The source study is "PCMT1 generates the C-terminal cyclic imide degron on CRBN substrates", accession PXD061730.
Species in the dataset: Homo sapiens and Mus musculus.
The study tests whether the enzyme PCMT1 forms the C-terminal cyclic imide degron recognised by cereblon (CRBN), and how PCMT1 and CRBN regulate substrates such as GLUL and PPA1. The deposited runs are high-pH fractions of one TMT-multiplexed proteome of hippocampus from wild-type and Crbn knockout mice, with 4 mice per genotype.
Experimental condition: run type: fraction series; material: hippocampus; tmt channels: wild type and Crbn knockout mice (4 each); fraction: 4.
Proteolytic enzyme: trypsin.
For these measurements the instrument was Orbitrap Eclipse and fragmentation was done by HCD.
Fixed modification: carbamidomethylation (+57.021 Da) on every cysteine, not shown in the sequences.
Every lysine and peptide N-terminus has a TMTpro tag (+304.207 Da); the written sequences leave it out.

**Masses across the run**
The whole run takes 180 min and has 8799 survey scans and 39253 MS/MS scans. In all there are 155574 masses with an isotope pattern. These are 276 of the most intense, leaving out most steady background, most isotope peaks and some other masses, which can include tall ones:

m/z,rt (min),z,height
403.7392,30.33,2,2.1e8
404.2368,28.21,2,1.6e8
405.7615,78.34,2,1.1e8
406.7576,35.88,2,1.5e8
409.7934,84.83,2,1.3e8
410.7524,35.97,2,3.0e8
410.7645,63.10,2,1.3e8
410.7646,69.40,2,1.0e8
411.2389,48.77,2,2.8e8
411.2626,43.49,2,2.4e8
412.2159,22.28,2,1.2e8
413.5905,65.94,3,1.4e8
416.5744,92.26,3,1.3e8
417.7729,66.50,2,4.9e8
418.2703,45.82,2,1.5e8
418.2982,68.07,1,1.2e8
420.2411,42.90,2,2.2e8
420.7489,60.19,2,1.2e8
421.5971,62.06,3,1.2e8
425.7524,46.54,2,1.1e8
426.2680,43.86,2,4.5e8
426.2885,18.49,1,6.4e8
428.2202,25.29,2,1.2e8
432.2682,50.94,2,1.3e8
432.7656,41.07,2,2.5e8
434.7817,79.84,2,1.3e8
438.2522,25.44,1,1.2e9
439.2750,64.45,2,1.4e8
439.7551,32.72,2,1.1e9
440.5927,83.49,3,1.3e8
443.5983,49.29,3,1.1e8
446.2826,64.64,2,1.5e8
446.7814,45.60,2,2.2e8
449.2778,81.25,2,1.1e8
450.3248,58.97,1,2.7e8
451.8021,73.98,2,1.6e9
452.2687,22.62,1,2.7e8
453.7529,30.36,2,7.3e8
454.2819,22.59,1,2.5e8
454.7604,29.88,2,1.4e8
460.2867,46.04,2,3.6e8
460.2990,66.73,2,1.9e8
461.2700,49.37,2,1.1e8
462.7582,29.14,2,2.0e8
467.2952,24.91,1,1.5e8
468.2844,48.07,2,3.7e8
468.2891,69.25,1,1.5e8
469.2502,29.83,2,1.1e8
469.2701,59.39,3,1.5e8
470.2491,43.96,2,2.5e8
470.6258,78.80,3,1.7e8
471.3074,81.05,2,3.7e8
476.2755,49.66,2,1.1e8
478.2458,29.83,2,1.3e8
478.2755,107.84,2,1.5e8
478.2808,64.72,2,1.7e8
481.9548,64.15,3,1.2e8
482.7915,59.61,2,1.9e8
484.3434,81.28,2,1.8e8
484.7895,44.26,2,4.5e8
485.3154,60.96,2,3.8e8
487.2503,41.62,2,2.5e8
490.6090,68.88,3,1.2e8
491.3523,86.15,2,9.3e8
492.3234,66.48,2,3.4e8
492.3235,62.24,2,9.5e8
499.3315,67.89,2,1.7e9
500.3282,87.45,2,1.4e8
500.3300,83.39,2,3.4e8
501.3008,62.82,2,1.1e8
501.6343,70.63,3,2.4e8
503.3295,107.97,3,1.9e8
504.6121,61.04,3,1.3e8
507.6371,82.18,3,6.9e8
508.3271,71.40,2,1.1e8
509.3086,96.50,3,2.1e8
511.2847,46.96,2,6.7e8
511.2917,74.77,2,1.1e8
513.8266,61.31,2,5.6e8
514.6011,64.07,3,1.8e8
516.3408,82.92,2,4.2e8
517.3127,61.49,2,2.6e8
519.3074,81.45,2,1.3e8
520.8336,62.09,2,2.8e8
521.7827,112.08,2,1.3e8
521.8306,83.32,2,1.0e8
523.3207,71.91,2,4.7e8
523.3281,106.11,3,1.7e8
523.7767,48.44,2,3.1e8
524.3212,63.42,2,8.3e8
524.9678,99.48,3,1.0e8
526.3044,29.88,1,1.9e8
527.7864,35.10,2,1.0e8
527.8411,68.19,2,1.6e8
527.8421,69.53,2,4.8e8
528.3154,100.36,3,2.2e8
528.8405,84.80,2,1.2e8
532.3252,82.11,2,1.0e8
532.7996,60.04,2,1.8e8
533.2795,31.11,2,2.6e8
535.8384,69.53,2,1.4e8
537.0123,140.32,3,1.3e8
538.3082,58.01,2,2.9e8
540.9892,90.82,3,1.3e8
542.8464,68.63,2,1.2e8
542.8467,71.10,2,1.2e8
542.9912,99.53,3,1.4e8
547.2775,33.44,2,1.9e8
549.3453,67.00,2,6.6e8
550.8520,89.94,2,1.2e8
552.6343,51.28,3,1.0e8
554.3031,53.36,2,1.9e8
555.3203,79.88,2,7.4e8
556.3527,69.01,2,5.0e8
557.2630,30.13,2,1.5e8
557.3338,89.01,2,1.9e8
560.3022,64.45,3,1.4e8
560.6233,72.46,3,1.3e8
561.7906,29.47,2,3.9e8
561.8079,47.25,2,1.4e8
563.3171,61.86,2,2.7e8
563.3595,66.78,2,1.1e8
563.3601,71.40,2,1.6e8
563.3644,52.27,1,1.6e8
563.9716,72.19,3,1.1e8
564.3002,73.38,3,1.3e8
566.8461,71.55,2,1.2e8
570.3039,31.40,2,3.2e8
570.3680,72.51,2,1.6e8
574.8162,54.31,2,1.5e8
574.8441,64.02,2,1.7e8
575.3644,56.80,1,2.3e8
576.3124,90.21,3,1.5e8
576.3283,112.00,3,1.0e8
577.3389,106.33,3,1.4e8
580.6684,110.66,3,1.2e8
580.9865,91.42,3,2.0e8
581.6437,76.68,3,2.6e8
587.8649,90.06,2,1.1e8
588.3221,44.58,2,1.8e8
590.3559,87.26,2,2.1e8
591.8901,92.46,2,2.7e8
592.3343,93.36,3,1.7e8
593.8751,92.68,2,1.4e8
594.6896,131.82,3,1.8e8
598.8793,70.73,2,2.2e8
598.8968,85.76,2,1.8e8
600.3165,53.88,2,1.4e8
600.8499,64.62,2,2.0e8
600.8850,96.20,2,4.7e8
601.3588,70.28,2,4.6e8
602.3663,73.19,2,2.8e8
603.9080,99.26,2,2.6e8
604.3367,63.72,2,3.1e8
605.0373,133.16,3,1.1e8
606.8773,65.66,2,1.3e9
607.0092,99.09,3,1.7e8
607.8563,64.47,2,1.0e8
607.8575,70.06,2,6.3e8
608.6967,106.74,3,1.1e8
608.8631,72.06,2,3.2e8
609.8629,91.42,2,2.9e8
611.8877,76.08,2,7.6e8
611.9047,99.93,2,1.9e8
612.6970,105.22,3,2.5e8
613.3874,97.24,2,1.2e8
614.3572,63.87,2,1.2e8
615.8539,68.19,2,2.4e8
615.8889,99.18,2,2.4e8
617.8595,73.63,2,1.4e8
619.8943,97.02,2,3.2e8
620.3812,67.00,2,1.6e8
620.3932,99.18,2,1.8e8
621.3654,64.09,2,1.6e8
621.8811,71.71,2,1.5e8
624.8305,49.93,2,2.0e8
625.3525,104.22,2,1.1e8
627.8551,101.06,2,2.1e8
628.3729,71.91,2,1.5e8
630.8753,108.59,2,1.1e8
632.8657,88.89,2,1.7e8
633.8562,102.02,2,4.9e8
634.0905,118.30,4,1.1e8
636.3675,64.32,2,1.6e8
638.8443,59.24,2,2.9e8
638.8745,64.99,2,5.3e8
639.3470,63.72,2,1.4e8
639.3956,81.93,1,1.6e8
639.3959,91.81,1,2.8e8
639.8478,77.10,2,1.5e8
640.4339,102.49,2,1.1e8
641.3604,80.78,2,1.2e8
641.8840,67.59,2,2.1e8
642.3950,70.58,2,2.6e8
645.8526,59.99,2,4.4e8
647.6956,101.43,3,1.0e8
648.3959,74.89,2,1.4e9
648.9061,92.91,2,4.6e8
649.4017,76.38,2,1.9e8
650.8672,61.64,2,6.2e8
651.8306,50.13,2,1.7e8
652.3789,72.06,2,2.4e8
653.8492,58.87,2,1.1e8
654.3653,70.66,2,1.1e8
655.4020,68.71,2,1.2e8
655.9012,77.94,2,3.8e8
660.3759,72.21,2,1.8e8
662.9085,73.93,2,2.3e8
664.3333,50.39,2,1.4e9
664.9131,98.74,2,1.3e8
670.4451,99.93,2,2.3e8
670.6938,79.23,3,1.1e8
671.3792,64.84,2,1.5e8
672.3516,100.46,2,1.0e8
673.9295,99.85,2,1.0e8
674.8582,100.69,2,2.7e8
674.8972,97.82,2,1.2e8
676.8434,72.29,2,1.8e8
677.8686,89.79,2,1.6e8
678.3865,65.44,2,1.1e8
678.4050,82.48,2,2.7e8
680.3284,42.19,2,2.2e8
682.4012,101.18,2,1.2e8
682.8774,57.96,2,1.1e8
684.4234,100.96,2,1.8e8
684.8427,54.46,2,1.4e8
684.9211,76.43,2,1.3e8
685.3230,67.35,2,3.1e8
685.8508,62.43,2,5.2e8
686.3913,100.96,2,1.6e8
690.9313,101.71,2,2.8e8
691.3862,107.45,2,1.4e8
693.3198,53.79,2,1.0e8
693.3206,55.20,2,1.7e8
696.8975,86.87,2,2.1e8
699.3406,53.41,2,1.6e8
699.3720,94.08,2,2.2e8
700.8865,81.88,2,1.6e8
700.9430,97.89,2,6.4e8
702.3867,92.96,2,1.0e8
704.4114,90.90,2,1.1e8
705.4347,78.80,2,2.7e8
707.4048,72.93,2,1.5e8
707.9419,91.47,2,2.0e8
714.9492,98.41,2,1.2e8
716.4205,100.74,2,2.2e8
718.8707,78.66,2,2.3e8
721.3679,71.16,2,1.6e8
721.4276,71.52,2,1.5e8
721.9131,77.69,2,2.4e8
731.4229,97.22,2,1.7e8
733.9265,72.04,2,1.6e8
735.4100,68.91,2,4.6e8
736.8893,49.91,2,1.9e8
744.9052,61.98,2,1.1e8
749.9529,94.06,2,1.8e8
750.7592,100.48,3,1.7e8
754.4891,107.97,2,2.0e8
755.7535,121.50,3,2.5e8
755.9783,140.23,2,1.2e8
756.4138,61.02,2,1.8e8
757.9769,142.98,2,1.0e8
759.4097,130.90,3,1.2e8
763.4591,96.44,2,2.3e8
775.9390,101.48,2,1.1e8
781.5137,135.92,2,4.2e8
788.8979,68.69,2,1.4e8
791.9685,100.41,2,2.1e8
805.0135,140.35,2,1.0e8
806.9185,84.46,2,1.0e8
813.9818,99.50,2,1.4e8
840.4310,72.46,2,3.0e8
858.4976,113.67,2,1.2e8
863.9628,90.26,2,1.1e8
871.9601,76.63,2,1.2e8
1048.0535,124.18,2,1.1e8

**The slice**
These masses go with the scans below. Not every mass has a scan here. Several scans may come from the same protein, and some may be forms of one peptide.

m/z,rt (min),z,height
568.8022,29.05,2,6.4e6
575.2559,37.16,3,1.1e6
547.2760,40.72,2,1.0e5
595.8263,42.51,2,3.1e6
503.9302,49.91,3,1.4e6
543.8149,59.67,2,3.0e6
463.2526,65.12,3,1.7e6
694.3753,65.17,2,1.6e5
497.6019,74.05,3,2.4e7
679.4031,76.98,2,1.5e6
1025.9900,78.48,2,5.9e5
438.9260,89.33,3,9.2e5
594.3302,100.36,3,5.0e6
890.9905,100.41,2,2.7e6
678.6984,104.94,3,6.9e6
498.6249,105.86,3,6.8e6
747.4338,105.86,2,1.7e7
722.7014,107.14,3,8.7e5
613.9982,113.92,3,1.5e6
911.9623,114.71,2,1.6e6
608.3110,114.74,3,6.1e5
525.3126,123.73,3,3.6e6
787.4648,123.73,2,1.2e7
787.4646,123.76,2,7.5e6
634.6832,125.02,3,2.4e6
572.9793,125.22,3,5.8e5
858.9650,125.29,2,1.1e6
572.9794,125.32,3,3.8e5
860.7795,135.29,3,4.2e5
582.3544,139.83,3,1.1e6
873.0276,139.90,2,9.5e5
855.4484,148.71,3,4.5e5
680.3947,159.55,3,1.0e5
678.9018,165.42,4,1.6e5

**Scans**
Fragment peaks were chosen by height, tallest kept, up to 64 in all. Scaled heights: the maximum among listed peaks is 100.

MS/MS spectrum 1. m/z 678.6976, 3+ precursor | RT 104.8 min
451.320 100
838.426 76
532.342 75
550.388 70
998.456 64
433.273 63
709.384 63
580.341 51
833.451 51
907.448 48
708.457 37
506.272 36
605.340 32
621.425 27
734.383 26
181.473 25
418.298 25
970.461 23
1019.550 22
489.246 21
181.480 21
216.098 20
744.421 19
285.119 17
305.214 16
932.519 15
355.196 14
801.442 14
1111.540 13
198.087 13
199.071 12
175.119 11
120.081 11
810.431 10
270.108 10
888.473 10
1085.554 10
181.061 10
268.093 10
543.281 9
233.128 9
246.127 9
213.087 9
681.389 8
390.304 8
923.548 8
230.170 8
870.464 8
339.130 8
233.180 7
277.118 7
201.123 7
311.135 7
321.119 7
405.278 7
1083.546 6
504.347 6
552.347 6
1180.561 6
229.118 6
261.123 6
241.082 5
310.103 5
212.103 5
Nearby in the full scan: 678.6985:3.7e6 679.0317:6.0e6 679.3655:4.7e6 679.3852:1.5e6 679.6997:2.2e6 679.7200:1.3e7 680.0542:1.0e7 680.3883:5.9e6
Sequence: QFEECISQSAVK
Est. probability: 0.99
Identified fragments: 120.081: immonium F, 198.087: int(SQ-H2O), 201.123: int(IS), 216.098: int(SQ), 277.118: int(FE), 305.214: cleaved tag, 405.278: a1, 433.273: b1, 451.320: y1, 550.388: y2, 552.347: a2, 580.341: b2, 621.425: y3, 681.389: a3, 708.457: y4, 709.384: b3, 810.431: a4, 838.426: b4, 923.548: y6, 970.461: a5, 998.456: b5, 1083.546: a6, 1111.540: b6, 1180.561: b7-H2O

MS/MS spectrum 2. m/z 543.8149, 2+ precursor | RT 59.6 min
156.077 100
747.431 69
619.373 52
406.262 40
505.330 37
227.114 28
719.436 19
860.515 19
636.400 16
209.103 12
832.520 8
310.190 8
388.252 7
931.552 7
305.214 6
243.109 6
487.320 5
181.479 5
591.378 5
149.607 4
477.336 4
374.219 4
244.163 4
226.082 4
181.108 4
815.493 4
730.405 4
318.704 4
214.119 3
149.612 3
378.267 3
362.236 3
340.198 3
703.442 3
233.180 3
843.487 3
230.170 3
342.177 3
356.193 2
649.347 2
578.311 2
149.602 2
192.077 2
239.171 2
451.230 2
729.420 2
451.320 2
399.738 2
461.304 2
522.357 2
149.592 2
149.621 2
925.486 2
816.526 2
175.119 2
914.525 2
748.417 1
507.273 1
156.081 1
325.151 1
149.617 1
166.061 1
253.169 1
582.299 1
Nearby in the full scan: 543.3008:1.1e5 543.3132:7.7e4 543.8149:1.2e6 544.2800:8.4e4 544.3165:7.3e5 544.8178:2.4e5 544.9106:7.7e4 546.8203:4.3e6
Sequence: TVNQLAH
Est. probability: 0.99
Identified fragments: 156.077: y1, 209.103: y2-H2O, 214.119: int(VN), 227.114: y2, 243.109: int(NQ), 305.214: cleaved tag, 340.198: y3, 342.177: int(VNQ), 356.193: int(NQL), 378.267: a1, 406.262: b1, 451.230: y4-NH3, 477.336: a2, 487.320: b2-H2O, 505.330: b2, 582.299: y5, 591.378: a3, 619.373: b3, 719.436: a4, 729.420: b4-H2O, 730.405: b4-NH3, 747.431: b4, 832.520: a5, 843.487: b5-NH3, 860.515: b5, 914.525: b6-NH3, 931.552: b6

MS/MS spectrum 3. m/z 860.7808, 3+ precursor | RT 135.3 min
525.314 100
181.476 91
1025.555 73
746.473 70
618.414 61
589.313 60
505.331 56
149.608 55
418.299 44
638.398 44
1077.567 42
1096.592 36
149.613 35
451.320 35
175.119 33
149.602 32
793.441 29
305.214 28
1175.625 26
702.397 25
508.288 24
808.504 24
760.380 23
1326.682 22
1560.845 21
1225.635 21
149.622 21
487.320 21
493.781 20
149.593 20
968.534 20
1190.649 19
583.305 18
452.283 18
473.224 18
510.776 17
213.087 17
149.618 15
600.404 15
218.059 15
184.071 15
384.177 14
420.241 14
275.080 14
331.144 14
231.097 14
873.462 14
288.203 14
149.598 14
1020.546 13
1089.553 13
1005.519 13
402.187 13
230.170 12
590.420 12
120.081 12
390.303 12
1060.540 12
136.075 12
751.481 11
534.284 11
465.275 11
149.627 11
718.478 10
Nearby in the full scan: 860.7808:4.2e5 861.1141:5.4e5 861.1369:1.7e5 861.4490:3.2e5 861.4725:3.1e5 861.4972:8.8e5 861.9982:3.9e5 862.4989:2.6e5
Sequence: LSLQNCGLTEAGCGILPGM[+15.9949]LR
Est. probability: 0.98
Identified fragments: 175.119: y1, 275.080: int(GCG), 288.203: y2, 305.214: cleaved tag, 331.144: int(CGL), 390.303: a1, 418.299: b1, 487.320: b2-H2O, 505.331: b2, 525.314: y5-CH4SO, 589.313: y5, 590.420: a3, 600.404: b3-H2O, 618.414: b3, 638.398: y6-CH4SO, 702.397: y6, 718.478: a4, 746.473: b4, 751.481: y7-CH4SO, 808.504: y8-CH4SO, 968.534: y9-CH4SO, 1020.546: b6, 1025.555: y10-CH4SO, 1060.540: b7-NH3, 1077.567: b7, 1089.553: y10, 1096.592: y11-CH4SO, 1190.649: b8, 1225.635: y12-CH4SO, 1326.682: y13-CH4SO

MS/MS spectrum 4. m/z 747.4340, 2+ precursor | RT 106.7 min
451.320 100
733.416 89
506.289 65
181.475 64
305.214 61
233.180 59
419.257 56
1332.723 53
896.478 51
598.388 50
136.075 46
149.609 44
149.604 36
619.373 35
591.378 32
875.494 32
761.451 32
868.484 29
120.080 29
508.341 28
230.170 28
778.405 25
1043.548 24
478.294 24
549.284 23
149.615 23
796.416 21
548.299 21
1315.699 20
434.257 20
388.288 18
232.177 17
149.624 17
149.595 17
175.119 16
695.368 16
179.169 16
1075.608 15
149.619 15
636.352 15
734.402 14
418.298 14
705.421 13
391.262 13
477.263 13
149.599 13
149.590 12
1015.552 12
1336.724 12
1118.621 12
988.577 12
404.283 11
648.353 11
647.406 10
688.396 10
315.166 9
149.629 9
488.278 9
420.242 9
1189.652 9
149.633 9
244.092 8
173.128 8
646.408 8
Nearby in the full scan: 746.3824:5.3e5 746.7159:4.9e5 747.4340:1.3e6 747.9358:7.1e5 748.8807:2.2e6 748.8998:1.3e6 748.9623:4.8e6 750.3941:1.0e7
Sequence: NSLNYFK
Est. probability: 0.99
Identified fragments: 120.080: immonium F, 136.075: immonium Y, 305.214: cleaved tag, 315.166: int(SLN), 391.262: a1, 419.257: b1, 451.320: y1, 478.294: a2, 488.278: b2-H2O, 506.289: b2, 591.378: a3, 598.388: y2, 619.373: b3, 705.421: a4, 733.416: b4, 761.451: y3, 868.484: a5, 875.494: y4, 896.478: b5, 988.577: y5, 1015.552: a6, 1043.548: b6, 1075.608: y6

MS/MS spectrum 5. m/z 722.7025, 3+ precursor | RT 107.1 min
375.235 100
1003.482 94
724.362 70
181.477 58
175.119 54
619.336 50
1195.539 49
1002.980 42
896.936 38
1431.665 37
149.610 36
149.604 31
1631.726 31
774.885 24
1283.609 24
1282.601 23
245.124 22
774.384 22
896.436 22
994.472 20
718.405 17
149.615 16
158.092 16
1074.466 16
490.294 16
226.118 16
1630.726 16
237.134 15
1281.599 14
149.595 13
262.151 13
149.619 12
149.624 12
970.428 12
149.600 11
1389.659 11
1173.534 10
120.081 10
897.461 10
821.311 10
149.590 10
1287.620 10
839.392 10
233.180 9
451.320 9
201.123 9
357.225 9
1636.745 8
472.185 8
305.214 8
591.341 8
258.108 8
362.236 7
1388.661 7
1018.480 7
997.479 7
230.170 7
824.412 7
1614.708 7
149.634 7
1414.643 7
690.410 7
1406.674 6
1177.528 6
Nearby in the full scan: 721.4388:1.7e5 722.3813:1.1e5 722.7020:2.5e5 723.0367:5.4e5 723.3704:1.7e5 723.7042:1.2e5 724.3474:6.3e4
Sequence: GQEVPRPQMDFSDLSR
Est. probability: 0.99
Identified fragments: 120.081: immonium F, 158.092: y1-NH3, 175.119: y1, 201.123: int(LS), 226.118: int(PQ), 245.124: y2-NH3, 258.108: int(QE), 262.151: y2, 305.214: cleaved tag, 357.225: y3-H2O, 362.236: b1, 375.235: y3, 472.185: int(PQMD), 490.294: b2, 591.341: a3, 619.336: b3, 690.410: a4, 718.405: b4, 724.362: y6, 774.384: y13(2+), 774.885: y13(2+) iso1, 839.392: y7, 896.436: b13(2+), 896.936: b13(2+) iso1, 970.428: y8, 1177.528: y10-H2O, 1195.539: y10, 1431.665: y12-NH3

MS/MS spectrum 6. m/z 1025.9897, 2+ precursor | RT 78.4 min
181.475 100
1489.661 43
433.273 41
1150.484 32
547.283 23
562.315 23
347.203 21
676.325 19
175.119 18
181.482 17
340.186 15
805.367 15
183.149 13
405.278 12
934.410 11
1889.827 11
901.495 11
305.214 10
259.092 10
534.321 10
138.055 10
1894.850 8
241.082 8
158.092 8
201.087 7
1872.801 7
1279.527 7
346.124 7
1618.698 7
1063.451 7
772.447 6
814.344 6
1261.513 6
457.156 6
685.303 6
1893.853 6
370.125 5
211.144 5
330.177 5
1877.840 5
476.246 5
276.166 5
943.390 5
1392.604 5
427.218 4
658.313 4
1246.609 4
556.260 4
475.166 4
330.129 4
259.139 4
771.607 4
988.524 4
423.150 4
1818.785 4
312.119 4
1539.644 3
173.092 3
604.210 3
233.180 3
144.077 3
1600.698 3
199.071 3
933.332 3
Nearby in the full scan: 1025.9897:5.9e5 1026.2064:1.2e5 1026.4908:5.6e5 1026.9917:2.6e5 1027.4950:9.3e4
Sequence: QEPIESEEEEAEATR
Est. probability: 0.99
Identified fragments: 158.092: y1-NH3, 173.092: int(AT), 175.119: y1, 183.149: int(PI-CO), 201.087: int(EA), 211.144: int(PI), 241.082: int(EE-H2O), 259.092: int(EE), 259.139: y2-NH3, 276.166: y2, 305.214: cleaved tag, 312.119: int(EEA-H2O), 330.129: int(EEA), 330.177: y3-NH3, 340.186: int(EPI), 346.124: int(ESE), 347.203: y3, 405.278: a1, 427.218: int(PIES), 433.273: b1, 475.166: int(ESEE), 476.246: y4, 534.321: a2, 547.283: y5, 556.260: int(PIESE), 562.315: b2, 658.313: y6-H2O, 676.325: y6, 685.303: int(PIESEE), 772.447: b4, 805.367: y7, 901.495: b5, 934.410: y8, 988.524: b6, 1063.451: y9, 1150.484: y10, 1246.609: b8, 1261.513: y11-H2O, 1279.527: y11, 1392.604: y12, 1489.661: y13, 1600.698: y14-H2O, 1618.698: y14

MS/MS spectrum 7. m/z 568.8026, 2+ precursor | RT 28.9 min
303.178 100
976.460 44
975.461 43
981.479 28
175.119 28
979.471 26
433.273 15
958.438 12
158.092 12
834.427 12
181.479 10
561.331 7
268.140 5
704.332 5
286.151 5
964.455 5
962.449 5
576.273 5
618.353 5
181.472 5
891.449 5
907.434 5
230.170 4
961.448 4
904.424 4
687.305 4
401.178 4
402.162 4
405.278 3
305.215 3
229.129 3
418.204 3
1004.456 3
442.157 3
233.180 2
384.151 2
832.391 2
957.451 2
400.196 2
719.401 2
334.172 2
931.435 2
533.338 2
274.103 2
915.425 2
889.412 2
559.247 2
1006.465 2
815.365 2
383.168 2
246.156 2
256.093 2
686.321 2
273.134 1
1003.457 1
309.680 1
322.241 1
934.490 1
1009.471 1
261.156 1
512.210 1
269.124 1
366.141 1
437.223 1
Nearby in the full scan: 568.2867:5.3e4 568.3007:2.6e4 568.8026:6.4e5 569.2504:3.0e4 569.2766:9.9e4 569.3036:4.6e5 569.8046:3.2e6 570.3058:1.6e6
Sequence: QQGTDGAR
Est. probability: 0.99
Identified fragments: 158.092: y1-NH3, 175.119: y1, 229.129: y2-NH3, 246.156: y2, 256.093: int(GTD-H2O), 274.103: int(GTD), 286.151: y3-NH3, 303.178: y3, 305.215: cleaved tag, 400.196: y4-H2O, 401.178: y4-NH3, 402.162: int(QGTD), 405.278: a1, 418.204: y4, 433.273: b1, 533.338: a2, 559.247: y6-NH3, 561.331: b2, 576.273: y6, 618.353: b3, 686.321: y7-H2O, 687.305: y7-NH3, 704.332: y7, 719.401: b4, 834.427: b5, 891.449: b6

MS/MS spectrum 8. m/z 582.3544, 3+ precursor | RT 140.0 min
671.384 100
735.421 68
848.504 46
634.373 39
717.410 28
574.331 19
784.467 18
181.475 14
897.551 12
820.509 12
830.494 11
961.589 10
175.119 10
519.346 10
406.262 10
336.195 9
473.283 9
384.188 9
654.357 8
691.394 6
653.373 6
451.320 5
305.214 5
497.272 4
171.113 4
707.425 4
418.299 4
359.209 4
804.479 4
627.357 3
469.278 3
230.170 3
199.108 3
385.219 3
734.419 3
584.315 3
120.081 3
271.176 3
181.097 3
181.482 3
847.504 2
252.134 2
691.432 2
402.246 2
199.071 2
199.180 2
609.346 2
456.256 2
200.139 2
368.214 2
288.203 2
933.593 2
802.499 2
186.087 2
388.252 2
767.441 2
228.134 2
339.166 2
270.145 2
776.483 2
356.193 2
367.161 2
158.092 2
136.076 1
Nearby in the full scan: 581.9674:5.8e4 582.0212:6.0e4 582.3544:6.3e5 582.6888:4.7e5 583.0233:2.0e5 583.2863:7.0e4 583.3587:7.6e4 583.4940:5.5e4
Sequence: TLDTLLLPTANIR
Est. probability: 0.99
Identified fragments: 158.092: y1-NH3, 171.113: int(PT-CO), 175.119: y1, 181.097: int(PT-H2O), 186.087: int(AN), 199.108: int(PT), 200.139: int(NI-CO), 228.134: int(NI), 252.134: int(PTA-H2O), 270.145: int(PTA), 271.176: y2-NH3, 288.203: y2, 305.214: cleaved tag, 336.195: y6(2+), 384.188: int(PTAN), 385.219: y3-NH3, 402.246: y3, 406.262: b1, 456.256: y4-NH3, 473.283: y4, 497.272: int(PTANI), 519.346: b2, 574.331: y5, 634.373: b3, 653.373: y6-H2O, 654.357: y6-NH3, 671.384: y6, 707.425: a4, 717.410: b4-H2O, 735.421: b4, 767.441: y7-NH3, 784.467: y7, 820.509: a5, 830.494: b5-H2O, 848.504: b5, 897.551: y8, 933.593: a6, 961.589: b6

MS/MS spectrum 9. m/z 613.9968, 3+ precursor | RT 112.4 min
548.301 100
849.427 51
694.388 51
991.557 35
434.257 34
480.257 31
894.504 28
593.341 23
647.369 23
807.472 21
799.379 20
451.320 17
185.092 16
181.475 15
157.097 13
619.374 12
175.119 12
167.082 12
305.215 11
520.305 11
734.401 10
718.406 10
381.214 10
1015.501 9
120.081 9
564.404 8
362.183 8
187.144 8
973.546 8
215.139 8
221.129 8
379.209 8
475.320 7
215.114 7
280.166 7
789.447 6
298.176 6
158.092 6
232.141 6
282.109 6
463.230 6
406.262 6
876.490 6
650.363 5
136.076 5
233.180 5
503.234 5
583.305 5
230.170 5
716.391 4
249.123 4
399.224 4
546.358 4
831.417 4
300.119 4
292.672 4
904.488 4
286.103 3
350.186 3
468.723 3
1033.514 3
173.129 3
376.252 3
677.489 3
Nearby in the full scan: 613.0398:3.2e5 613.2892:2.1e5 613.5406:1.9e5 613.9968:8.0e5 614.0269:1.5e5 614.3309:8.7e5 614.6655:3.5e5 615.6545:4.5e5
Sequence: ENVSDPSLTITFGR
Est. probability: 0.99
Identified fragments: 120.081: immonium F, 157.097: int(PS-CO), 158.092: y1-NH3, 167.082: int(PS-H2O), 175.119: y1, 185.092: int(PS), 187.144: int(LT-CO), 215.114: y2-NH3, 215.139: int(LT), 221.129: int(TF-CO), 232.141: y2, 249.123: int(TF), 280.166: int(PSL-H2O), 282.109: int(SDP-H2O), 298.176: int(PSL), 300.119: int(SDP), 305.215: cleaved tag, 362.183: y3-NH3, 379.209: y3, 399.224: int(PSLT), 406.262: a1, 434.257: b1, 463.230: y4-NH3, 480.257: y4, 520.305: a2, 548.301: b2, 593.341: y5, 619.374: a3, 647.369: b3, 694.388: y6, 716.391: b4-H2O, 734.401: b4, 807.472: y7, 831.417: b5-H2O, 849.427: b5, 876.490: y8-H2O, 894.504: y8, 973.546: y9-H2O, 991.557: y9, 1015.501: b7-H2O, 1033.514: b7

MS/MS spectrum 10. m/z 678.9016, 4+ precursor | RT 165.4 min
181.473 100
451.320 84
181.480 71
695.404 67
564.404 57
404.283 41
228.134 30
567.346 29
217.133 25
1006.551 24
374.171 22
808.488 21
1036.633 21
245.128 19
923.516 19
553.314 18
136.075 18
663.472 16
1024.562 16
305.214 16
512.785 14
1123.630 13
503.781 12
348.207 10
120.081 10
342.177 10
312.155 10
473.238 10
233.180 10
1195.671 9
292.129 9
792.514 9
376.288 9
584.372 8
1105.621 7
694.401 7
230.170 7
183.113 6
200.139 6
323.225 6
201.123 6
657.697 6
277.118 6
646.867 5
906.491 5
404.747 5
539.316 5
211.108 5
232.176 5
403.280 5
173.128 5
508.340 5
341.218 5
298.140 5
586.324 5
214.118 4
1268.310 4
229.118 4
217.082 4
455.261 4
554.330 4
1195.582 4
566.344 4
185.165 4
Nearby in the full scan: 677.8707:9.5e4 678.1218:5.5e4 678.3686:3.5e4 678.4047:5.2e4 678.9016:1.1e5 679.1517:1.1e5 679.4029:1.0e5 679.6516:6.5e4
Sequence: VYQIDTVINLNVPFEVIK
Est. probability: 0.99
Identified fragments: 120.081: immonium F, 136.075: immonium Y, 173.128: int(TV-CO), 183.113: int(TV-H2O), 200.139: int(IN-CO), 201.123: int(TV), 214.118: int(NV), 217.082: int(DT), 217.133: int(PF-CO), 228.134: int(IN), 229.118: int(ID), 245.128: int(PF), 277.118: int(FE), 292.129: int(YQ), 305.214: cleaved tag, 341.218: int(INL), 342.177: int(NLN), 374.171: int(PFE), 376.288: a1, 404.283: b1, 451.320: y1, 455.261: int(INLN), 473.238: int(VPFE), 564.404: y2, 567.346: b2, 586.324: int(PFEVI), 663.472: y3, 695.404: b3, 792.514: y4, 808.488: b4, 906.491: b5-NH3, 923.516: b5, 1006.551: b6-H2O, 1024.562: b6, 1036.633: y6, 1105.621: b7-H2O, 1123.630: b7

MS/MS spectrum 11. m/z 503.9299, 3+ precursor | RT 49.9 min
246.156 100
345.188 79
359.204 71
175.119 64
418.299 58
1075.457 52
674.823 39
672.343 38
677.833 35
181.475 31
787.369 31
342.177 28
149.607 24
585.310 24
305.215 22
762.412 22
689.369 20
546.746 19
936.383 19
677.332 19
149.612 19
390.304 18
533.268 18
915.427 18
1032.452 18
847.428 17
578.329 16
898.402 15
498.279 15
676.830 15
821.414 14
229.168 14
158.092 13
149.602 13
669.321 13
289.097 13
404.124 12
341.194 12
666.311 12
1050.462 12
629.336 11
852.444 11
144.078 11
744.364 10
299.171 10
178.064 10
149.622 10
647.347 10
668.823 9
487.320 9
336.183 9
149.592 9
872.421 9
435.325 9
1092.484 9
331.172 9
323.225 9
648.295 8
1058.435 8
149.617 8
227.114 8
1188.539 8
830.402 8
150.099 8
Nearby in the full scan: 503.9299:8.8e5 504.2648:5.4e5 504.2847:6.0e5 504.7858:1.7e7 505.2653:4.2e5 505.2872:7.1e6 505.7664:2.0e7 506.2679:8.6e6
Sequence: LCQDSSRPSR
Est. probability: 0.99
Identified fragments: 158.092: y1-NH3, 175.119: y1, 289.097: int(CQ), 305.215: cleaved tag, 331.172: int(SSR), 336.183: y6-H2O(2+), 341.194: y3-H2O, 342.177: y3-NH3, 345.188: y6(2+), 359.204: y3, 390.304: a1, 404.124: int(CQD), 418.299: b1, 498.279: y4-NH3, 546.746: y9(2+), 578.329: b2, 585.310: y5-NH3, 672.343: y6-NH3, 689.369: y6, 787.369: y7-NH3, 821.414: b4, 915.427: y8-NH3, 1075.457: y9-NH3, 1092.484: y9

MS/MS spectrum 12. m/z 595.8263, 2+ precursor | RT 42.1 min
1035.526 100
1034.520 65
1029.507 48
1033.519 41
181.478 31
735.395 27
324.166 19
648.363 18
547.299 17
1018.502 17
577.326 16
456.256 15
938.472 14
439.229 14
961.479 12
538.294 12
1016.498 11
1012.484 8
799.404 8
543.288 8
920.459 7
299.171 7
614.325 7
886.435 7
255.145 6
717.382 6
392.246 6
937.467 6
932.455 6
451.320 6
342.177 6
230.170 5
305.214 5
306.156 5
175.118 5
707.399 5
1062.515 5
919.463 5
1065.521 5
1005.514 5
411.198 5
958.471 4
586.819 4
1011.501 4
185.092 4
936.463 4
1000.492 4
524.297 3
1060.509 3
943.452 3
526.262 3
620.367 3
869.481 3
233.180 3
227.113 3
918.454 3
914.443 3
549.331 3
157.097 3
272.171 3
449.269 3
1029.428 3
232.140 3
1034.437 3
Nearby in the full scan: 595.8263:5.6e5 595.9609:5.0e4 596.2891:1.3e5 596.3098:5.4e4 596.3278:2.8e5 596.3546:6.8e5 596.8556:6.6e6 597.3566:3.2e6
Sequence: SGQASPSRP
Est. probability: 0.99
Identified fragments: 255.145: y2-NH3, 272.171: y2, 305.214: cleaved tag, 342.177: y3-NH3, 392.246: b1, 439.229: y4-NH3, 449.269: b2, 456.256: y4, 526.262: y5-NH3, 538.294: b8(2+), 543.288: y5, 549.331: a3, 577.326: b3, 586.819: p-H2O(2+), 614.325: y6, 620.367: a4, 648.363: b4, 707.399: a5, 717.382: b5-H2O, 735.395: b5, 799.404: y8

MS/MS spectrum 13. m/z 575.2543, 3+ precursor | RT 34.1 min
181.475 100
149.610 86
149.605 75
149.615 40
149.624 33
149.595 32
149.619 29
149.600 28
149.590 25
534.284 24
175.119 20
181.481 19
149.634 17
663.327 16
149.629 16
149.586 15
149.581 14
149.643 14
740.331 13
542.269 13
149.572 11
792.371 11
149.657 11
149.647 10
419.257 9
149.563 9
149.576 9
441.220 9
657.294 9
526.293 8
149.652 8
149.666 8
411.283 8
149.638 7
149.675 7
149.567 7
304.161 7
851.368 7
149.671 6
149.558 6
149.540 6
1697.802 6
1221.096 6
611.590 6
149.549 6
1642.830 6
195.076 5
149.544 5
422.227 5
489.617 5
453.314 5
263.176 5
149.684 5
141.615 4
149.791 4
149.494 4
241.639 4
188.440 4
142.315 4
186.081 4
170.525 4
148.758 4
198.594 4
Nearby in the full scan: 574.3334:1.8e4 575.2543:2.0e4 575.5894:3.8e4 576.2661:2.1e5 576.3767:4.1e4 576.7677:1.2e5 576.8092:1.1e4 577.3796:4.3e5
Sequence: NDEEQM[+15.9949]DTHER
Est. probability: 0.90
Identified fragments: 175.119: y1, 304.161: y2, 419.257: b1, 441.220: y3, 534.284: b2, 542.269: y4, 657.294: y5, 663.327: b3, 740.331: y6-CH4SO, 792.371: b4

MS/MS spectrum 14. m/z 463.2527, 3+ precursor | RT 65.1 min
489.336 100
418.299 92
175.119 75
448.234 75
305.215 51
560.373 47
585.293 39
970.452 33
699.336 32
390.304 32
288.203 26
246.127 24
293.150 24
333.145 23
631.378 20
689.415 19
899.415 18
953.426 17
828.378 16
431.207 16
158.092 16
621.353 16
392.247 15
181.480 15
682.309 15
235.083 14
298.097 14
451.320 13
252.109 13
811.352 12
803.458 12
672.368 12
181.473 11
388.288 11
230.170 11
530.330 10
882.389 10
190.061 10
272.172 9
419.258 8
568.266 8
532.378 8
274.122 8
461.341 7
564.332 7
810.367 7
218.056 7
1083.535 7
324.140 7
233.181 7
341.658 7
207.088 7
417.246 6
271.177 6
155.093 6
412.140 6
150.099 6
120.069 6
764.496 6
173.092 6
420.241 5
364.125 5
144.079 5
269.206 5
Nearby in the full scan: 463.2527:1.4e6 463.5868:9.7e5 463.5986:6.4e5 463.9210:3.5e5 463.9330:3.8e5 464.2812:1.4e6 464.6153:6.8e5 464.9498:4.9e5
Sequence: LAAENHCLR
Est. probability: 0.99
Identified fragments: 158.092: y1-NH3, 175.119: y1, 246.127: int(CL-CO), 252.109: int(NH), 271.177: y2-NH3, 274.122: int(CL), 288.203: y2, 293.150: y4(2+), 298.097: int(HC), 305.215: cleaved tag, 341.658: y5-NH3(2+), 390.304: a1, 412.140: int(NHC), 418.299: b1, 431.207: y3-NH3, 448.234: y3, 461.341: a2, 489.336: b2, 532.378: a3, 560.373: b3, 568.266: y4-NH3, 585.293: y4, 682.309: y5-NH3, 689.415: b4, 699.336: y5, 803.458: b5, 810.367: y6-H2O, 811.352: y6-NH3, 828.378: y6, 882.389: y7-NH3, 899.415: y7, 953.426: y8-NH3, 970.452: y8

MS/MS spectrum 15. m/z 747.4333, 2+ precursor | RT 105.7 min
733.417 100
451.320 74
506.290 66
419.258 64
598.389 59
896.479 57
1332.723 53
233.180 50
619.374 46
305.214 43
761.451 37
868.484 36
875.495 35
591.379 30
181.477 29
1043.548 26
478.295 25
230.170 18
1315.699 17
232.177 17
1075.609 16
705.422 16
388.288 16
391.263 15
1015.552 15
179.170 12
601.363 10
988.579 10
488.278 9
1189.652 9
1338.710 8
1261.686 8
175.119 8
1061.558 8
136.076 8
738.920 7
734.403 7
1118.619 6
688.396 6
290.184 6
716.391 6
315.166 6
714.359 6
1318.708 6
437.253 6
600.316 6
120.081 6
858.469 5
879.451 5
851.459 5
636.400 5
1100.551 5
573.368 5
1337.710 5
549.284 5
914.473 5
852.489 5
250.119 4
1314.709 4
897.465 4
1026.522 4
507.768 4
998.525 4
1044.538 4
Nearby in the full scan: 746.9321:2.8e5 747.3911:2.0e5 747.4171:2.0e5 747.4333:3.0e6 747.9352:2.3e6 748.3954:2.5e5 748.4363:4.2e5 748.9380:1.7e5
Same precursor as scan 4. Recurring here: scan 4's b5, b6, y1, y2, y3, y4, y5 and y6.
Sequence: NSLNYFK
Est. probability: 0.99
Identified fragments: 120.081: immonium F, 136.076: immonium Y, 305.214: cleaved tag, 315.166: int(SLN), 391.263: a1, 419.258: b1, 451.320: y1, 478.295: a2, 488.278: b2-H2O, 506.290: b2, 591.379: a3, 598.389: y2, 601.363: b3-H2O, 619.374: b3, 705.422: a4, 716.391: b4-NH3, 733.417: b4, 738.920: p-NH3(2+), 761.451: y3, 858.469: y4-NH3, 868.484: a5, 875.495: y4, 879.451: b5-NH3, 896.479: b5, 988.579: y5, 1015.552: a6, 1026.522: b6-NH3, 1043.548: b6, 1075.609: y6

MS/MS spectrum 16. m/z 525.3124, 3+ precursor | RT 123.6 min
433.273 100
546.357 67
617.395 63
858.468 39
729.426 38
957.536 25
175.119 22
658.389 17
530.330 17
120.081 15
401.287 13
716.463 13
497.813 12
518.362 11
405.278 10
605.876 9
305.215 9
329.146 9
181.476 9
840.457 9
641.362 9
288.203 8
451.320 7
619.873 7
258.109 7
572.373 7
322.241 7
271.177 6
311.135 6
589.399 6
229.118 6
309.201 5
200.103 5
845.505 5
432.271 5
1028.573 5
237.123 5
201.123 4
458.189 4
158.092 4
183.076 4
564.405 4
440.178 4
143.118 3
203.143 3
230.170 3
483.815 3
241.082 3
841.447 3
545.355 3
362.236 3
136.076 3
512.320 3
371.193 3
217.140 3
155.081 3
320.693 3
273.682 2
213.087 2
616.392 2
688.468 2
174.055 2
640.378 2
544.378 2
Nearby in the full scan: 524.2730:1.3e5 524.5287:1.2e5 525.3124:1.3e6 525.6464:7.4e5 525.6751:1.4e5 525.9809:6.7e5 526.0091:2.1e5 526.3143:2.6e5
Sequence: QIAVEAQEILR
Est. probability: 0.99
Identified fragments: 158.092: y1-NH3, 175.119: y1, 200.103: int(AQ), 201.123: int(VE-CO), 229.118: int(VE), 258.109: int(QE), 271.177: y2-NH3, 288.203: y2, 305.215: cleaved tag, 311.135: int(EAQ-H2O), 320.693: y5-H2O(2+), 329.146: int(EAQ), 371.193: int(QEI), 401.287: y3, 405.278: a1, 433.273: b1, 458.189: int(EAQE), 512.320: y4-H2O, 518.362: a2, 530.330: y4, 546.357: b2, 589.399: a3, 617.395: b3, 640.378: y5-H2O, 641.362: y5-NH3, 658.389: y5, 688.468: a4, 716.463: b4, 729.426: y6, 840.457: y7-H2O, 841.447: y7-NH3, 845.505: b5, 858.468: y7, 957.536: y8, 1028.573: y9

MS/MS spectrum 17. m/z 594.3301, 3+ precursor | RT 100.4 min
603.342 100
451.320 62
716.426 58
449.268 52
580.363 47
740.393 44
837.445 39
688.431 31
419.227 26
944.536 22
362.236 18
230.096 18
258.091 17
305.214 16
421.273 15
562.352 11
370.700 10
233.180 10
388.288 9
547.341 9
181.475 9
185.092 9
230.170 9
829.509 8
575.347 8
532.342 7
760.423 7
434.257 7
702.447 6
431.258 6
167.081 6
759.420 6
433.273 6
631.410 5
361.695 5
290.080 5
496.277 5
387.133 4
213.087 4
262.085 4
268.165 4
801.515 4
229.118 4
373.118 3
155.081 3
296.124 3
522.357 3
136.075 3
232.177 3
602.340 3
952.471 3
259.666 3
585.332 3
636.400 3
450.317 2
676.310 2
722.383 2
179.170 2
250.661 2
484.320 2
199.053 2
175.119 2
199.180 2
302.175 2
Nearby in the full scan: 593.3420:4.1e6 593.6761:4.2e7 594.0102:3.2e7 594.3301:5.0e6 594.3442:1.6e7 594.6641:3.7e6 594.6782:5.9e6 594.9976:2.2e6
Sequence: GSPGLLDPCEK
Est. probability: 0.99
Identified fragments: 155.081: int(PG), 167.081: int(SP-H2O), 185.092: int(SP), 213.087: int(DP), 229.118: int(LD), 230.096: int(PC-CO), 258.091: int(PC), 262.085: int(CE-CO), 268.165: int(PGL), 290.080: int(CE), 305.214: cleaved tag, 361.695: y3-H2O(2+), 362.236: b1, 370.700: y3(2+), 373.118: int(DPC), 387.133: int(PCE), 419.227: y4(2+), 421.273: a2, 431.258: b2-H2O, 449.268: b2, 451.320: y1, 496.277: int(PGLLD), 562.352: y2-H2O, 575.347: a4, 580.363: y2, 585.332: b4-H2O, 603.342: b4, 688.431: a5, 716.426: b5, 722.383: y3-H2O, 740.393: y3, 801.515: a6, 829.509: b6, 837.445: y4, 944.536: b7, 952.471: y5

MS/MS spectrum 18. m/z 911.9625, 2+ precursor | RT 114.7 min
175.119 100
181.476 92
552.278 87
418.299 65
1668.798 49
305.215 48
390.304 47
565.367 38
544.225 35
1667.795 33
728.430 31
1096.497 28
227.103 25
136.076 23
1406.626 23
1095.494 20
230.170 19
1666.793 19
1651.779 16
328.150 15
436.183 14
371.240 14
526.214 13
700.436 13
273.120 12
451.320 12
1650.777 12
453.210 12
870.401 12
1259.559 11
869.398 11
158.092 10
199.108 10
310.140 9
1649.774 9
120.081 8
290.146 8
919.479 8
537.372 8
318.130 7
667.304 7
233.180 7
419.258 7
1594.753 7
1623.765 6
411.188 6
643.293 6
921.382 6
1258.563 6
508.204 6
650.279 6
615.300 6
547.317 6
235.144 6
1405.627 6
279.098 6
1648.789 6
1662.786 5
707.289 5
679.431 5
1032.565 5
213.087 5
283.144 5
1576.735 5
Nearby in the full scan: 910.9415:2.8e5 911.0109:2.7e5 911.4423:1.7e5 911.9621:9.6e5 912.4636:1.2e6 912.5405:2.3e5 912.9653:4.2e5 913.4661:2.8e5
Sequence: IFYPETTDVYDR
Est. probability: 0.99
Identified fragments: 120.081: immonium F, 136.076: immonium Y, 158.092: y1-NH3, 175.119: y1, 199.108: int(PE-CO), 227.103: int(PE), 273.120: y2-NH3, 279.098: int(YD), 290.146: y2, 305.215: cleaved tag, 310.140: int(PET-H2O), 318.130: int(TTD), 328.150: int(PET), 390.304: a1, 418.299: b1, 436.183: y3-NH3, 453.210: y3, 537.372: a2, 544.225: int(PETTD), 552.278: y4, 565.367: b2, 643.293: int(PETTDV), 650.279: y5-NH3, 667.304: y5, 700.436: a3, 728.430: b3, 869.398: y7, 870.401: y7 iso1, 1095.494: y9, 1096.497: y9 iso1, 1258.563: y10, 1405.627: y11

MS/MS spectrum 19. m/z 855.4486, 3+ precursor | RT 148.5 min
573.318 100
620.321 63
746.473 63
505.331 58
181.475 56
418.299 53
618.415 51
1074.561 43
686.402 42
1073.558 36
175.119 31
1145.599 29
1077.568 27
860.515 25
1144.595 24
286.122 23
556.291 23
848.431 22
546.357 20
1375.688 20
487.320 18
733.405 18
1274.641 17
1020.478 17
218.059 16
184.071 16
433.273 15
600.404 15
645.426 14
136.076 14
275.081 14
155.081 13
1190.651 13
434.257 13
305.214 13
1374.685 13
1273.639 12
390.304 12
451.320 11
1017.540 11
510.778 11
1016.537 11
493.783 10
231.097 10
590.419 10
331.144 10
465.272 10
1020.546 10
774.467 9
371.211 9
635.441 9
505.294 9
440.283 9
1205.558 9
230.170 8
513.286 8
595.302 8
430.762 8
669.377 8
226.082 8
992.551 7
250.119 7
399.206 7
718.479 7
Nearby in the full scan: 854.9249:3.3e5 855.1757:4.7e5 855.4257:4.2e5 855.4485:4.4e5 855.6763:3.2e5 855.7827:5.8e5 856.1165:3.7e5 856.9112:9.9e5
Compared with scan 3, the neutral mass is about 16.00 Da lighter. The peaks in common include scan 3's b1, b2, b3, b4, b6, b7, b8 and y1. Shifted by that mass: that scan's y5 to 573.318, y6 to 686.402, y10 to 1073.558.
Sequence: LSLQNCGLTEAGCGILPGMLR
Est. probability: 0.99
Identified fragments: 155.081: int(PG), 175.119: y1, 218.059: int(CG), 231.097: int(TE), 275.081: int(NC), 286.122: int(PGM), 305.214: cleaved tag, 331.144: int(CGL), 390.304: a1, 399.206: int(LPGM), 418.299: b1, 487.320: b2-H2O, 505.331: b2, 556.291: y5-NH3, 573.318: y5, 590.419: a3, 600.404: b3-H2O, 618.415: b3, 669.377: y6-NH3, 686.402: y6, 718.479: a4, 746.473: b4, 860.515: b5, 992.551: a6, 1016.537: y9, 1017.540: y9 iso1, 1020.546: b6, 1073.558: y10, 1074.561: y10 iso1, 1077.568: b7, 1144.595: y11, 1145.599: y11 iso1, 1190.651: b8, 1273.639: y12, 1274.641: y12 iso1, 1374.685: y13, 1375.688: y13 iso1

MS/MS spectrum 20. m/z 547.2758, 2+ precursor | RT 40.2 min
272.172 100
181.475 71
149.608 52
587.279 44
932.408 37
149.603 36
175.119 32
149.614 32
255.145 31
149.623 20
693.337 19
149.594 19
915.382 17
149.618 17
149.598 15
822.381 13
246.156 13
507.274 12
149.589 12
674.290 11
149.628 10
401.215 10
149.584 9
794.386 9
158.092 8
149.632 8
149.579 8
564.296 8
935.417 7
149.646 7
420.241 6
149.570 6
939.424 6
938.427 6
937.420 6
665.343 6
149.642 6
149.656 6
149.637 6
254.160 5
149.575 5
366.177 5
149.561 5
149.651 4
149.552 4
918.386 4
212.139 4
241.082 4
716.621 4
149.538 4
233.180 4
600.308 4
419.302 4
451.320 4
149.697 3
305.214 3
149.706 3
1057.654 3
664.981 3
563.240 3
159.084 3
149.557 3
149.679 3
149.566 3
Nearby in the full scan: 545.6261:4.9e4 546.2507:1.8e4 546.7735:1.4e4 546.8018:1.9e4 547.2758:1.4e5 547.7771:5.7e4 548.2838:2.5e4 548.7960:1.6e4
Sequence: DSEGEPR
Est. probability: 0.70
Identified fragments: 158.092: y1-NH3, 175.119: y1, 254.160: y2-H2O, 255.145: y2-NH3, 272.172: y2, 305.214: cleaved tag, 401.215: y3, 420.241: b1, 507.274: b2, 587.279: y5, 665.343: a4, 693.337: b4, 794.386: a5, 822.381: b5

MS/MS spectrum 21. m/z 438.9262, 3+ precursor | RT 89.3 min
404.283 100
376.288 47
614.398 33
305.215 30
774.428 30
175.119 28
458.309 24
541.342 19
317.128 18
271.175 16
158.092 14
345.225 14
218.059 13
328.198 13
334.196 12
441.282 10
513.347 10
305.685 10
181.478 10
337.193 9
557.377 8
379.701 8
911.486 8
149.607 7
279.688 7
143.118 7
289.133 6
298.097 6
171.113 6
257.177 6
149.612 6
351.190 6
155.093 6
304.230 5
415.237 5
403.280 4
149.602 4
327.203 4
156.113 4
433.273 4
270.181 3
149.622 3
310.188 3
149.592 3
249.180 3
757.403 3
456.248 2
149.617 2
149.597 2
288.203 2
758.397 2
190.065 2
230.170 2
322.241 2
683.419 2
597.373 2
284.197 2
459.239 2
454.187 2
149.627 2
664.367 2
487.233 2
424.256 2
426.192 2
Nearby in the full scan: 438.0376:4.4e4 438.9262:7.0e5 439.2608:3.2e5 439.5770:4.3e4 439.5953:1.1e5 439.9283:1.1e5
Sequence: VHCGVLGLR
Est. probability: 0.99
Identified fragments: 143.118: int(LG-CO), 158.092: y1-NH3, 171.113: int(LG), 175.119: y1, 190.065: int(CG-CO), 218.059: int(CG), 270.181: int(GVL), 271.175: b2(2+), 284.197: int(LGL), 288.203: y2, 298.097: int(HC), 305.215: cleaved tag, 317.128: int(CGV), 327.203: int(GVLG), 328.198: y3-NH3, 345.225: y3, 351.190: b3(2+), 376.288: a1, 379.701: b4(2+), 404.283: b1, 441.282: y4-NH3, 454.187: int(HCGV), 456.248: y8(2+), 458.309: y4, 513.347: a2, 541.342: b2, 557.377: y5, 597.373: y6-NH3, 614.398: y6, 757.403: y7-NH3, 758.397: b4, 774.428: y7, 911.486: y8

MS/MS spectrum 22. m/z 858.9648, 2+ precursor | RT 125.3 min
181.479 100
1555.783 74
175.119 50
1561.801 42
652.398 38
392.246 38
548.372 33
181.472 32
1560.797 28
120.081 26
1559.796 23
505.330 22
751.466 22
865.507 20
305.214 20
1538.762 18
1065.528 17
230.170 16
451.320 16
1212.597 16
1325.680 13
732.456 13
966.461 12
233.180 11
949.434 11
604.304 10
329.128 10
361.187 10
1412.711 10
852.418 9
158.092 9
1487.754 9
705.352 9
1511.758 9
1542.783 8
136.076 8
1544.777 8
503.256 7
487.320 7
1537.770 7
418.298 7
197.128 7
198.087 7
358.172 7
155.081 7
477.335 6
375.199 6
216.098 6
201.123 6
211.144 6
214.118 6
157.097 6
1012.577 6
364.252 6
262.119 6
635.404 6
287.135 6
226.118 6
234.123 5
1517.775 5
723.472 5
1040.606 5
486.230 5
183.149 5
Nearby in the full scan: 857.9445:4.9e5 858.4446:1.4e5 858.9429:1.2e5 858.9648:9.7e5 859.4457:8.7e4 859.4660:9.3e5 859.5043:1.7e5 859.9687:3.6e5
Sequence: SLFVNFTTQAER
Est. probability: 0.99
Identified fragments: 120.081: immonium F, 158.092: y1-NH3, 175.119: y1, 287.135: y2-NH3, 305.214: cleaved tag, 358.172: y3-NH3, 361.187: int(FVN), 364.252: a1, 375.199: y3, 392.246: b1, 477.335: a2, 486.230: y4-NH3, 487.320: b2-H2O, 503.256: y4, 505.330: b2, 604.304: y5, 652.398: b3, 705.352: y6, 723.472: a4, 751.466: b4, 852.418: y7, 865.507: b5, 949.434: y8-NH3, 966.461: y8, 1012.577: b6, 1065.528: y9, 1212.597: y10, 1325.680: y11

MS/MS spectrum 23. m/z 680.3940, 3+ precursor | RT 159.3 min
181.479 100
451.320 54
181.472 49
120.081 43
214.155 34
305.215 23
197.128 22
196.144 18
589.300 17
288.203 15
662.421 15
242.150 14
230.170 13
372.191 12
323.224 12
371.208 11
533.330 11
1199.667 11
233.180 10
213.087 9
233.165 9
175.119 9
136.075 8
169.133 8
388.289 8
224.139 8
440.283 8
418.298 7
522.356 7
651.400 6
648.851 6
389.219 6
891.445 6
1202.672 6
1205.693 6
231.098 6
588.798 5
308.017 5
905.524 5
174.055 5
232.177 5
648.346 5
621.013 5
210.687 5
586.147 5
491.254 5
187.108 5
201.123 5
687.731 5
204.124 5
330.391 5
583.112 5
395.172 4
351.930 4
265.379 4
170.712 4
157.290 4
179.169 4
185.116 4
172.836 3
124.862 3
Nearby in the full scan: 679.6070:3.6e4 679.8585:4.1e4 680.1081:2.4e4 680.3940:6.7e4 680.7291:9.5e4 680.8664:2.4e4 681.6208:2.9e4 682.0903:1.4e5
Sequence: none found

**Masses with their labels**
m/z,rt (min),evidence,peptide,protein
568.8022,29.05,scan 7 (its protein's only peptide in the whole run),QQGTDGAR,Ostf1 (rests on one peptide)
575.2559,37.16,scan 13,NDEEQM[+15.9949]DTHER,Znf148
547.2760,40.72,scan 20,DSEGEPR (uncertain),-
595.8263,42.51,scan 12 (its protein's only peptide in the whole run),SGQASPSRP,DNM1 (rests on one peptide)
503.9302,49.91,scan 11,LCQDSSRPSR,Dclk2
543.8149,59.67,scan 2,TVNQLAH,Mfn2 (or a close relative)
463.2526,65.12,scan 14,LAAENHCLR,Adcy5 (or a close relative)
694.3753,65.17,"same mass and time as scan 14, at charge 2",LAAENHCLR,Adcy5 (or a close relative)
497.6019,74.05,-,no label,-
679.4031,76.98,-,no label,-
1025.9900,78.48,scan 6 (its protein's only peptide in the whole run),QEPIESEEEEAEATR,Hdac4 (rests on one peptide)
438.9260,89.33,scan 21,VHCGVLGLR,Adcy5 (or a close relative)
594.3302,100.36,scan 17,GSPGLLDPCEK,Zfr
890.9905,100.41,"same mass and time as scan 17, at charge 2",GSPGLLDPCEK,Zfr
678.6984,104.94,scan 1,QFEECISQSAVK,Mfn2
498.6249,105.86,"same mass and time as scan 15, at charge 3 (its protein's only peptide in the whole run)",NSLNYFK,Arhgef33 (rests on one peptide)
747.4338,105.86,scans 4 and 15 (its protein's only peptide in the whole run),NSLNYFK,Arhgef33 (rests on one peptide)
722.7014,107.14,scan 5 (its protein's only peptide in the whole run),GQEVPRPQMDFSDLSR,P2rx7 (rests on one peptide)
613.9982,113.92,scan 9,ENVSDPSLTITFGR,Lamp1
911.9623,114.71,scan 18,IFYPETTDVYDR,Iqgap2
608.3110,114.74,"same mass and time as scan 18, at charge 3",IFYPETTDVYDR,Iqgap2
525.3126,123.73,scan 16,QIAVEAQEILR,Flot2
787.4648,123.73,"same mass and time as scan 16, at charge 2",QIAVEAQEILR,Flot2
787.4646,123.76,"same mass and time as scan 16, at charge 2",QIAVEAQEILR,Flot2
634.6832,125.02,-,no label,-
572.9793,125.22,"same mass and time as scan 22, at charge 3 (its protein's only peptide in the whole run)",SLFVNFTTQAER,Fry (rests on one peptide)
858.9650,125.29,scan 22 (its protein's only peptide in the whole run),SLFVNFTTQAER,Fry (rests on one peptide)
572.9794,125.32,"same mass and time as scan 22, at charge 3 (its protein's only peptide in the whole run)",SLFVNFTTQAER,Fry (rests on one peptide)
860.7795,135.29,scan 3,LSLQNCGLTEAGCGILPGM[+15.9949]LR,Rnh1
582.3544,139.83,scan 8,TLDTLLLPTANIR,Iqgap2
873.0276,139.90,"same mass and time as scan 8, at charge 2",TLDTLLLPTANIR,Iqgap2
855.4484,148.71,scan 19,LSLQNCGLTEAGCGILPGMLR,Rnh1
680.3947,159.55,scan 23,no label,-
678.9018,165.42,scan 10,VYQIDTVINLNVPFEVIK,Ak3

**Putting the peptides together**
- Scans 1 and 2: 2 peptides of Mitofusin-2 (Mfn2, Q80U63). These scans cover residues 159-165 and 344-355 of its 757 residues. 1 of the peptides could also come from a close relative.
- Scans 8 and 18: 2 peptides of Ras GTPase-activating-like protein IQGAP2 (Iqgap2, Q3UQ44). These scans cover residues 128-139 and 472-484 of its 1575 residues.
- Scans 14 and 21: 2 peptides of Adenylate cyclase type 5 (Adcy5, P84309). These scans cover residues 505-513 and 571-579 of its 1262 residues. Each could also come from a close relative.